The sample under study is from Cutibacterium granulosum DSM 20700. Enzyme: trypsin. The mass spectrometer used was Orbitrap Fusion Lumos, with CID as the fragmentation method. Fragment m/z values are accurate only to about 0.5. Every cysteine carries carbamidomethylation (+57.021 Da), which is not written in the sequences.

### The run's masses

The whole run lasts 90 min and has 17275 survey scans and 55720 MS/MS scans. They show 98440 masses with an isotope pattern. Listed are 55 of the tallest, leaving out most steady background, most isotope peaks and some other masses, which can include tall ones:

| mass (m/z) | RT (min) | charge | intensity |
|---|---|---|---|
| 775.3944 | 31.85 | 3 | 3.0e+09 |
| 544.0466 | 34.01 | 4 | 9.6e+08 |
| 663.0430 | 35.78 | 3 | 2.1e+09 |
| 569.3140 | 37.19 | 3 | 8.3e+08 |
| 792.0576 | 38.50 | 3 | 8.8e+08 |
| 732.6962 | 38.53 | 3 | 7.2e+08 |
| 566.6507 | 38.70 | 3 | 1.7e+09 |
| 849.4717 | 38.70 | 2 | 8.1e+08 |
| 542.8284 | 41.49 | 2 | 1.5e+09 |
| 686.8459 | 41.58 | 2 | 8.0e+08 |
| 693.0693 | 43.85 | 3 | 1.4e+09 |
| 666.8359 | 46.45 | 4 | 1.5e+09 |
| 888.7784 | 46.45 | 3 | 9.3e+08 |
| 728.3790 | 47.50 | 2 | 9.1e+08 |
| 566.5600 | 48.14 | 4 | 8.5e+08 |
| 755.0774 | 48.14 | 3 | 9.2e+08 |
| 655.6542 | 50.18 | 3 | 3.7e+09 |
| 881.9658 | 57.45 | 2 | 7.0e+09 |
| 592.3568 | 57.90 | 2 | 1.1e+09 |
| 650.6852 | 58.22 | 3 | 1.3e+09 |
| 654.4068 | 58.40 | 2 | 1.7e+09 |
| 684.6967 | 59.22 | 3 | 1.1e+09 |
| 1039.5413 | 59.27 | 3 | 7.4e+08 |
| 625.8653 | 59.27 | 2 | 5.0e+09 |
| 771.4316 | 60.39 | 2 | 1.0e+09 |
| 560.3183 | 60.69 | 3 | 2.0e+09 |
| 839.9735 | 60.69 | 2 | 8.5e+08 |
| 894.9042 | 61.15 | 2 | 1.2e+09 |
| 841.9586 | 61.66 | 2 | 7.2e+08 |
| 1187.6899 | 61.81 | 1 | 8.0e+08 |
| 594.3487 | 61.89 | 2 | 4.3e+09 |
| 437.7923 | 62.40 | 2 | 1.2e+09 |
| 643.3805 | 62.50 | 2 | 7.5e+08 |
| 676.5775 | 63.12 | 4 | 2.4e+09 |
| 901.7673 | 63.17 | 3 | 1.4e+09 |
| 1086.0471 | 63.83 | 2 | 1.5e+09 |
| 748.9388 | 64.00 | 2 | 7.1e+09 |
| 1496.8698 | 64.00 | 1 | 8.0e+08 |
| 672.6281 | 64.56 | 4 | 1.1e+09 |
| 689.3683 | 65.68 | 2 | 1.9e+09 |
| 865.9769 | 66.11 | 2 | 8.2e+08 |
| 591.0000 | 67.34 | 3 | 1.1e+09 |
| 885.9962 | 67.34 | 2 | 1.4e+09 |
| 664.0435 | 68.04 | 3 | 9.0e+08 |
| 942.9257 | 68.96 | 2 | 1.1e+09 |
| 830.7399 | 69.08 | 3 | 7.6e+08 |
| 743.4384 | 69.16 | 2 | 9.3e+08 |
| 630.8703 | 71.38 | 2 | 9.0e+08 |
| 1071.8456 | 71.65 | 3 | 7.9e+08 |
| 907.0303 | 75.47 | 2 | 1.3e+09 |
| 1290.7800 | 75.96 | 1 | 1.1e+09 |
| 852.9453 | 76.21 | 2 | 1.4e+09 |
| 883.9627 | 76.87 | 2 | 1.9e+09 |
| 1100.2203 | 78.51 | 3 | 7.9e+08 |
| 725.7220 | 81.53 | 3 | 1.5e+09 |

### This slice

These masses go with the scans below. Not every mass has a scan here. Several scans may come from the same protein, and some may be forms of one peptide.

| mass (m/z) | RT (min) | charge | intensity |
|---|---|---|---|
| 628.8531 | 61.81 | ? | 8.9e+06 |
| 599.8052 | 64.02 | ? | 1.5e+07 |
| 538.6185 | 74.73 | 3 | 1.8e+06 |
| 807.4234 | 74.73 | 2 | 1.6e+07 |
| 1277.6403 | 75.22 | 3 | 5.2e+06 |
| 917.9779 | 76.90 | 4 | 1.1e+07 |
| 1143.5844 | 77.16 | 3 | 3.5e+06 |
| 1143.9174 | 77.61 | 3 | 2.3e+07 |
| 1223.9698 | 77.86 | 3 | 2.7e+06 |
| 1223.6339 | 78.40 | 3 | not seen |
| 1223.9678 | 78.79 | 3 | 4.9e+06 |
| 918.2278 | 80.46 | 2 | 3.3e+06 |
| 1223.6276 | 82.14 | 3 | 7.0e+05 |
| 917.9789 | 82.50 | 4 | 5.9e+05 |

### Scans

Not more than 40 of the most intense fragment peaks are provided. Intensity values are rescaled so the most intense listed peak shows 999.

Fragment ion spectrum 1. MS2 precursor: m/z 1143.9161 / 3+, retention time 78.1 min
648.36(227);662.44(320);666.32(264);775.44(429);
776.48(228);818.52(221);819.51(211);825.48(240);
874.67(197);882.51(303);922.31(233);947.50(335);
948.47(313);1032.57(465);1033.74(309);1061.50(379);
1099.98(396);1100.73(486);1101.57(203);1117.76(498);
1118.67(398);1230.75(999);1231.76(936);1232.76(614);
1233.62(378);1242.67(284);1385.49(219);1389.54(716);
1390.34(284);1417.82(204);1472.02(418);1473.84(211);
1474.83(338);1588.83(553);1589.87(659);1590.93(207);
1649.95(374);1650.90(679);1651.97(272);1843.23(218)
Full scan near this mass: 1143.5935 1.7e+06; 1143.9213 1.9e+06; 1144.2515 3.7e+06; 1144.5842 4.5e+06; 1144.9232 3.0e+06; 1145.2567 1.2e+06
Match: KDEISFNLGIDPIGSAAIN[Deamidated]GGEPDLSGLSEWVK
Conf.: 65%
Other candidates: KDEISFNLGIDPIGSAAINGGEPDLSGLSEWVK picked at isotope +1, 20%
From: Methylmalonyl-CoA mutase small subunit (H641_07692, U1GBT3)
Ions assigned (first sequence): {"y11": 1230.75, "y11 13C": 1231.76, "y15 13C": 1589.87, "y15": 1588.83, "b10": 1117.76, "b22^2": 1100.73, "b10 13C": 1118.67, "y22^2": 1099.98, "b8": 947.50, "y5": 648.36, "y7": 818.52, "y14": 1473.84}

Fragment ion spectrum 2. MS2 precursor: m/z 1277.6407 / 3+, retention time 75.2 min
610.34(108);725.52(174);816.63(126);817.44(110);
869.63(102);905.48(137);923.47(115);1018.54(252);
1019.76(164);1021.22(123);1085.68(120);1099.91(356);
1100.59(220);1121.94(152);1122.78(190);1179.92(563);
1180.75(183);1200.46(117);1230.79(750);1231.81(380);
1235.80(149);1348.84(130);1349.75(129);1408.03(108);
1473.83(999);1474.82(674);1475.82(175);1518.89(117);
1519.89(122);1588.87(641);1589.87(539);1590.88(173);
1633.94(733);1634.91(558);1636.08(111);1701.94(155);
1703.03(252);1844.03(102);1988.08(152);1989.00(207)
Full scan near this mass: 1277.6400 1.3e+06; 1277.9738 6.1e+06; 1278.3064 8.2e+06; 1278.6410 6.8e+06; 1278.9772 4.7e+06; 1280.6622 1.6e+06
Match: SDAKKDEISFNLGIDPIGSAAIN[Deamidated]GGEPDLSGLSEWVK
Conf.: 85%
Other candidates: something unlisted, 15%
From: Methylmalonyl-CoA mutase small subunit (H641_07692, U1GBT3)
Ions assigned: {"y14": 1473.83, "y11": 1230.79, "b15": 1633.94, "y14 13C": 1474.82, "y15": 1588.87, "b23^2": 1179.92, "b15 13C": 1634.91, "y15 13C": 1589.87, "y11 13C": 1231.81, "y22^2": 1099.91, "y9 or b31-18^3": 1018.54, "a16": 1703.03, "y16": 1701.94, "y20 or b19": 1988.08, "b11": 1235.80, "y8": 905.48, "b12": 1348.84, "b20-18^2": 1021.22, "b14 13C": 1519.89, "b14": 1518.89, "b8-18": 869.63, "y18 or b17": 1844.03}

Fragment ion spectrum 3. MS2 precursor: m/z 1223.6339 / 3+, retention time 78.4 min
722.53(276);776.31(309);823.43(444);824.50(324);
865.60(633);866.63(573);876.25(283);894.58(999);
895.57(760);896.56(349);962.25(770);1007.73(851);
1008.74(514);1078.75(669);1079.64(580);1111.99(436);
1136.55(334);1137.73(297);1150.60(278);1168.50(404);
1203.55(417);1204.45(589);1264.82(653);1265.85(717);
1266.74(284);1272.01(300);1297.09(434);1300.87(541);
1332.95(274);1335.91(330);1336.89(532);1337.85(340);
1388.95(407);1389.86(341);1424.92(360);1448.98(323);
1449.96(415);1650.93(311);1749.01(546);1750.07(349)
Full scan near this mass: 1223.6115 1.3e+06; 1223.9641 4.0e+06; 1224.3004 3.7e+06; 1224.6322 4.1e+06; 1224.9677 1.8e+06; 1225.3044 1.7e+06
Match: NARPIVVDATVYHNAGAGDVAELAWAIATGVEYVR
Conf.: 90%
From: Methylmalonyl-CoA mutase small subunit (H641_07692, U1GBT3)
Ions assigned: {"y8": 894.58, "y9": 1007.73, "y10": 1078.75, "y11": 1264.82, "b8": 865.60, "y10 13C": 1079.64, "y9 13C": 1008.74, "y7": 823.43, "b24^2": 1203.55, "y12": 1335.91, "y13": 1448.98, "b14^2": 776.31, "y6": 722.53}

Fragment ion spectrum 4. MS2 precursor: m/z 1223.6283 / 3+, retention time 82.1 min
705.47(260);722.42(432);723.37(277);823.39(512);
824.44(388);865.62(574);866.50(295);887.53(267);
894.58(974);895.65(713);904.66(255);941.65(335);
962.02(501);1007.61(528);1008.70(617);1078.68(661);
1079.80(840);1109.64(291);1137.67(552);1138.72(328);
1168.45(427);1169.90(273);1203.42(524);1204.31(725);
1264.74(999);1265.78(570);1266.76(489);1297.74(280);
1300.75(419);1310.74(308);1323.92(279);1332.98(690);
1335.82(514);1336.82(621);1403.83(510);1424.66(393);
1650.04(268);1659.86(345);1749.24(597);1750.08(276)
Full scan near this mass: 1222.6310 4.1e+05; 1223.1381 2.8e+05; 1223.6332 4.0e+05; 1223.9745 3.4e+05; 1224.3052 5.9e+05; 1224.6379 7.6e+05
The same precursor as scan 3, but 4 min later. The peaks in common include scan 3's b24^2, y6, y7, y8, y9, y10, y11 and y12.
Match: NARPIVVDATVYHNAGAGDVAELAWAIATGVEYVR
Conf.: 90%
From: Methylmalonyl-CoA mutase small subunit (H641_07692, U1GBT3)
Ions assigned: {"y11": 1264.74, "y8": 894.58, "y8 13C": 895.65, "y10": 1078.68, "b8": 865.62, "y11 13C": 1265.78, "y9": 1007.61, "b24^2": 1203.42, "y12": 1335.82, "y7": 823.39, "y6": 722.42, "b8 13C": 866.50, "y6-17": 705.47}

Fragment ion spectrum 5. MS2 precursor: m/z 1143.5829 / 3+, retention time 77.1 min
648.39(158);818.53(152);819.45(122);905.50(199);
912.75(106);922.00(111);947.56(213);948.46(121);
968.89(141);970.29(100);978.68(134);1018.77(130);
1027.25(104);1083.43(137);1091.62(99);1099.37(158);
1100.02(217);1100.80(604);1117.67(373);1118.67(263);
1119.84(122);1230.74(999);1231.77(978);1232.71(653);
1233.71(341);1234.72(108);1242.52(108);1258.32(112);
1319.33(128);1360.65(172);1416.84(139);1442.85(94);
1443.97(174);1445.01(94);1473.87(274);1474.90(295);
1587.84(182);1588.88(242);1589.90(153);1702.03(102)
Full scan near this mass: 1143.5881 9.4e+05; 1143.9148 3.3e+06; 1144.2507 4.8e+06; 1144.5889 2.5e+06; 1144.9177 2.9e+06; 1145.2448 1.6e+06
Relative to scan 2, this peptide measures about 402.17 Da lighter. Recurring here: scan 2's y8, y11 and y14. Shifted by that mass, divided by the ion's charge: that scan's b23^2 to 978.68 (b19^2 here).
Match: KDEISFNLGIDPIGSAAINGGEPDLSGLSEWVK
Conf.: 90%
From: Methylmalonyl-CoA mutase small subunit (H641_07692, U1GBT3)
Ions assigned: {"y11": 1230.74, "y11 13C": 1231.77, "b10": 1117.67, "y14 13C": 1474.90, "y14": 1473.87, "b10 13C": 1118.67, "b22^2": 1100.02, "b8": 947.56, "y8": 905.50, "y15": 1587.84, "y5": 648.39, "y22^2": 1099.37, "y7": 818.53, "y13": 1416.84, "b19^2": 978.68, "y9": 1018.77, "b8 13C": 948.46, "b18-18^2": 912.75, "b13": 1442.85}

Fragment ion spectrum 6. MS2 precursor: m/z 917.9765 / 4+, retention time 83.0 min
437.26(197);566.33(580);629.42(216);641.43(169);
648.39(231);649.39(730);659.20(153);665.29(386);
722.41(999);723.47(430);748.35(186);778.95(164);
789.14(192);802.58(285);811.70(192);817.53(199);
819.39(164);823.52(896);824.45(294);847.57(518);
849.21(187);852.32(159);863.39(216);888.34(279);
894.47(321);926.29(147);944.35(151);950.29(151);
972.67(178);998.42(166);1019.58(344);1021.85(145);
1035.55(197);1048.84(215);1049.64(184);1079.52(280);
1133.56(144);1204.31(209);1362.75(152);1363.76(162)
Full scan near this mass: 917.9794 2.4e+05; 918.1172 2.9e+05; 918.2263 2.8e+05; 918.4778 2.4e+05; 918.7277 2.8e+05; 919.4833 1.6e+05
Same neutral mass as scan 3, in a different charge state, but 5 min later. Shared peaks include that scan's y6, y7 and y8.
Match: NARPIVVDATVYHNAGAGDVAELAWAIATGVEYVR
Conf.: 90%
From: Methylmalonyl-CoA mutase small subunit (H641_07692, U1GBT3)
Ions assigned: {"y6": 722.41, "y7": 823.52, "y4": 566.33, "b8-18": 847.57, "y6 13C": 723.47, "y5": 665.29, "b10-18": 1019.58, "y8": 894.47, "y7 13C": 824.45, "b24^3 or b15-18^2": 802.58, "b26^3": 888.34, "y5-17": 648.39, "y3": 437.26, "b31^3": 1035.55, "b15^2": 811.70, "b19^3 or b12-18^2": 641.43, "b23^3": 778.95}

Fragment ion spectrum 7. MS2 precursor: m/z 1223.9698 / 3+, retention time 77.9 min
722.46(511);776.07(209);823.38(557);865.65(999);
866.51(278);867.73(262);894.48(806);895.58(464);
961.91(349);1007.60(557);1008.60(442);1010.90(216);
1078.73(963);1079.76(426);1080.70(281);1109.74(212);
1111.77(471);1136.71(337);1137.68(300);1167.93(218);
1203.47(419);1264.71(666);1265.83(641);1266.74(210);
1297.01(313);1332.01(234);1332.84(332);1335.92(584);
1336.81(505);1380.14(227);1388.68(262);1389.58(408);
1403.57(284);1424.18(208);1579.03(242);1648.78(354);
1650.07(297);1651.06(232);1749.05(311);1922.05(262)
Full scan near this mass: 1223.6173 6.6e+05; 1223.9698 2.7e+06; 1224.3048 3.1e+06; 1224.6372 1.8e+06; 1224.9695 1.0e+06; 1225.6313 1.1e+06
Match: NARPIVVDATVYHN[Deamidated]AGAGDVAELAWAIATGVEYVR
Conf.: 30%
Other candidates: N[Deamidated]ARPIVVDATVYHNAGAGDVAELAWAIATGVEYVR, 30%; something unlisted, 40%
From: Methylmalonyl-CoA mutase small subunit (H641_07692, U1GBT3), if the peptide is right
Ions assigned (first sequence): {"b8": 865.65, "y10": 1078.73, "y8": 894.48, "y11": 1264.71, "y11 13C": 1265.83, "y12": 1335.92, "y7": 823.38, "y9": 1007.60, "y6": 722.46, "y12 13C": 1336.81, "b22^2": 1111.77, "y8 13C": 895.58, "y9 13C": 1008.60, "y10 13C": 1079.76, "b24^2": 1203.47, "y15": 1648.78, "b19^2": 961.91, "b11": 1136.71, "b25^2": 1297.01, "b11 13C": 1137.68, "y27^2": 1403.57, "b8 13C": 866.51, "b27^2": 1388.68, "b26^2": 1332.01, "b27-18^2 or b27-17^2": 1380.14, "b23^2": 1167.93, "b28^2": 1424.18}

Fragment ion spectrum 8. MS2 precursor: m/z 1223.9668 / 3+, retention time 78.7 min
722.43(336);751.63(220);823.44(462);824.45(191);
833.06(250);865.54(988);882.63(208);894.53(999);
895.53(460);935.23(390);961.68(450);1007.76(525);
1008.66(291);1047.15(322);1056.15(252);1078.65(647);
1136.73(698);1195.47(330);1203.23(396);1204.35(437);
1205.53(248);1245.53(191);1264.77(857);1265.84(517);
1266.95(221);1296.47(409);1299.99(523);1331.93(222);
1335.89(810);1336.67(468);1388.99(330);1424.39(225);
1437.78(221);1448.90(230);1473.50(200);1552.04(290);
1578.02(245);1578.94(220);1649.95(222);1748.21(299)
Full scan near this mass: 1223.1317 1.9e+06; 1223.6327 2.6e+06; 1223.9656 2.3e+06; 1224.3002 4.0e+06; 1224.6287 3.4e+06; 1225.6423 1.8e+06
Match: NARPIVVDATVYHNAGAGDVAELAWAIATGVEYVR picked at isotope +1
Conf.: 30%
Other candidates: NARPIVVDATVYHN[Deamidated]AGAGDVAELAWAIATGVEYVR, 30%; N[Deamidated]ARPIVVDATVYHNAGAGDVAELAWAIATGVEYVR, 10%; something unlisted, 30%
From: Methylmalonyl-CoA mutase small subunit (H641_07692, U1GBT3), if the peptide is right
Ions assigned (first sequence): {"y8": 894.53, "b8": 865.54, "y11": 1264.77, "y12": 1335.89, "b11": 1136.73, "y10": 1078.65, "y9": 1007.76, "y11 13C": 1265.84, "y7": 823.44, "y8 13C": 895.53, "b19^2": 961.68, "b25^2": 1296.47, "b24^2": 1203.23, "y6": 722.43, "b34^2": 1748.21, "y9 13C": 1008.66, "y14": 1578.02, "y13": 1448.90, "b26^2": 1331.93, "y14 13C": 1578.94, "y7 13C": 824.45}

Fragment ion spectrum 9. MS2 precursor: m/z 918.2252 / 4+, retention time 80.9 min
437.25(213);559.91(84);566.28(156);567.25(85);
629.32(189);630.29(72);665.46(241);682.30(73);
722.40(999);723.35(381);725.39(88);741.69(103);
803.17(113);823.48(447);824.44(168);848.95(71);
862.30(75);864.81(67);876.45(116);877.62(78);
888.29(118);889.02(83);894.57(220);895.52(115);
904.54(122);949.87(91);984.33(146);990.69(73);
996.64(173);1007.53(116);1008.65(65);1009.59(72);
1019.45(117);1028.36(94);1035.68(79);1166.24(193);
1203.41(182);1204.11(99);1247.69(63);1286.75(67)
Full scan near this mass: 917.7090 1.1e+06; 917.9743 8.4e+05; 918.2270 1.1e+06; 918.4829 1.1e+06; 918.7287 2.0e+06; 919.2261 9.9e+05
Match: N[Deamidated]ARPIVVDATVYHNAGAGDVAELAWAIATGVEYVR
Conf.: 50%
Other candidates: NARPIVVDATVYHN[Deamidated]AGAGDVAELAWAIATGVEYVR, 20%; NAR[Deamidated]PIVVDATVYHNAGAGDVAELAWAIATGVEYVR, 5%; something unlisted, 25%
From: Methylmalonyl-CoA mutase small subunit (H641_07692, U1GBT3), if the peptide is right
Ions assigned (first sequence): {"y6": 722.40, "y7": 823.48, "y6 13C": 723.35, "y5": 665.46, "y8": 894.57, "y3": 437.25, "b34^3": 1166.24, "y7 13C": 824.44, "y4": 566.28, "b18^2": 904.54, "y9": 1007.53, "y8 13C": 895.52, "b22^3": 741.69, "b28^3": 949.87, "y13^2": 725.39, "b31^3": 1035.68, "y9-17": 990.69, "b25^3": 864.81, "y9 13C": 1008.65, "y11-17": 1247.69}

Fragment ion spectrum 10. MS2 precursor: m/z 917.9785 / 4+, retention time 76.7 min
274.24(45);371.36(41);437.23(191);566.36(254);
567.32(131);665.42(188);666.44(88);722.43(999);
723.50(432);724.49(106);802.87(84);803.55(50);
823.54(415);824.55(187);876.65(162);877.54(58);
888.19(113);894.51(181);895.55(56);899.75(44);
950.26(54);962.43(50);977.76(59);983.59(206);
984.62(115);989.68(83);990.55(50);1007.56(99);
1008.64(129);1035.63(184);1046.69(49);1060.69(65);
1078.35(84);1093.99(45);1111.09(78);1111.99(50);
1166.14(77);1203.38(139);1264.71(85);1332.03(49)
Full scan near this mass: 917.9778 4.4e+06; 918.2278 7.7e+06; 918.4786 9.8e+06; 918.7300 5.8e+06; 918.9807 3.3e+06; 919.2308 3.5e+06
The same neutral mass as scan 3, in a different charge state, but 2 min earlier. Shared peaks include scan 3's b24^2, y6, y7, y8, y9 and y11.
Match: NARPIVVDATVYHNAGAGDVAELAWAIATGVEYVR
Conf.: 90%
From: Methylmalonyl-CoA mutase small subunit (H641_07692, U1GBT3)
Ions assigned: {"y6": 722.43, "y6 13C": 723.50, "y7": 823.54, "y4": 566.36, "b29^3": 983.59, "y3": 437.23, "y5": 665.42, "y7 13C": 824.55, "b31^3": 1035.63, "y8": 894.51, "b24^2": 1203.38, "b26^3": 888.19, "y9": 1007.56, "y5 13C": 666.44, "y11": 1264.71, "b32^3": 1078.35, "y9-18": 989.68, "b22^2": 1111.09, "y8 13C": 895.55, "b26^2": 1332.03, "b21^2": 1046.69, "y2": 274.24}

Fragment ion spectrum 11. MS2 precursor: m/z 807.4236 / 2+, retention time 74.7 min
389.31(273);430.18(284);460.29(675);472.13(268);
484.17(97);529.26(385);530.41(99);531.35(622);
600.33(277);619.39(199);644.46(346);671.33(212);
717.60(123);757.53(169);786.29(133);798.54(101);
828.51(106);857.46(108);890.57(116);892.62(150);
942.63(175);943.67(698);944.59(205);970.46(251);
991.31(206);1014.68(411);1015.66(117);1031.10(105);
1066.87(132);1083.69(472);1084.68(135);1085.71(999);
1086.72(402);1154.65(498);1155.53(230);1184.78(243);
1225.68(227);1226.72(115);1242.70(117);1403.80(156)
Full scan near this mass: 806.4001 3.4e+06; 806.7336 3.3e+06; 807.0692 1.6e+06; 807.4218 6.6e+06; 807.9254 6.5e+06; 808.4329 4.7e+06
Match: DDQAVAADALLAAIEK
Conf.: 99%
From: Methylmalonyl-CoA mutase small subunit (H641_07692, U1GBT3)
Ions assigned: {"y11": 1085.71, "y9": 943.67, "y4": 460.29, "y5": 531.35, "b12": 1154.65, "b11": 1083.69, "y10": 1014.68, "y11 13C": 1086.72, "b5": 529.26, "y6": 644.46, "b4": 430.18, "b6": 600.33, "y3": 389.31, "b10": 970.46, "y12": 1184.78, "b12 13C": 1155.53, "b13": 1225.68, "b7": 671.33, "y9 13C": 944.59, "y13-18^2": 619.39, "y7": 757.53, "b11 13C": 1084.68, "b8": 786.29, "y10 13C": 1015.66, "b13 13C": 1226.72, "b9": 857.46, "y8": 828.51, "parent-18^2": 798.54, "b5 13C": 530.41}

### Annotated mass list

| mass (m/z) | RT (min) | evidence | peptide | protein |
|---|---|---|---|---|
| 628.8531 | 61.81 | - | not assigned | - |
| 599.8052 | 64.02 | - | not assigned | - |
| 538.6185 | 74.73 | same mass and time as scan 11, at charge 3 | DDQAVAADALLAAIEK | Methylmalonyl-CoA mutase small subunit (U1GBT3) |
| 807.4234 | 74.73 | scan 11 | DDQAVAADALLAAIEK | Methylmalonyl-CoA mutase small subunit (U1GBT3) |
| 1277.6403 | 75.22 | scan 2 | SDAKKDEISFNLGIDPIGSAAIN[Deamidated]GGEPDLSGLSEWVK | Methylmalonyl-CoA mutase small subunit (U1GBT3) |
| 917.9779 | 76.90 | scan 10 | NARPIVVDATVYHNAGAGDVAELAWAIATGVEYVR | Methylmalonyl-CoA mutase small subunit (U1GBT3) |
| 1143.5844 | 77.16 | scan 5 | KDEISFNLGIDPIGSAAINGGEPDLSGLSEWVK | Methylmalonyl-CoA mutase small subunit (U1GBT3) |
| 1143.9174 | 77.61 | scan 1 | KDEISFNLGIDPIGSAAIN[Deamidated]GGEPDLSGLSEWVK (uncertain) | Methylmalonyl-CoA mutase small subunit (U1GBT3) |
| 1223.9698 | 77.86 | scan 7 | NARPIVVDATVYHN[Deamidated]AGAGDVAELAWAIATGVEYVR (only a guess) | Methylmalonyl-CoA mutase small subunit (U1GBT3), if the peptide is right |
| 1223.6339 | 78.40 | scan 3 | NARPIVVDATVYHNAGAGDVAELAWAIATGVEYVR | Methylmalonyl-CoA mutase small subunit (U1GBT3) |
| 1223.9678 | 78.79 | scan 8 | NARPIVVDATVYHNAGAGDVAELAWAIATGVEYVR picked at isotope +1 (only a guess) | Methylmalonyl-CoA mutase small subunit (U1GBT3), if the peptide is right |
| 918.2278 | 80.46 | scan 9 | N[Deamidated]ARPIVVDATVYHNAGAGDVAELAWAIATGVEYVR (only a guess) | Methylmalonyl-CoA mutase small subunit (U1GBT3), if the peptide is right |
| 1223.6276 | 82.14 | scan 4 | NARPIVVDATVYHNAGAGDVAELAWAIATGVEYVR | Methylmalonyl-CoA mutase small subunit (U1GBT3) |
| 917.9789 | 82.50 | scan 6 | NARPIVVDATVYHNAGAGDVAELAWAIATGVEYVR | Methylmalonyl-CoA mutase small subunit (U1GBT3) |

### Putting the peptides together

- Scans 1, 2, 3, 4, 5, 6, 10 and 11: 4 peptides of Methylmalonyl-CoA mutase small subunit (H641_07692, U1GBT3). These scans cover residues 168-220 and 227-261 of its 635 residues. Scans 7, 8 and 9 may belong here too.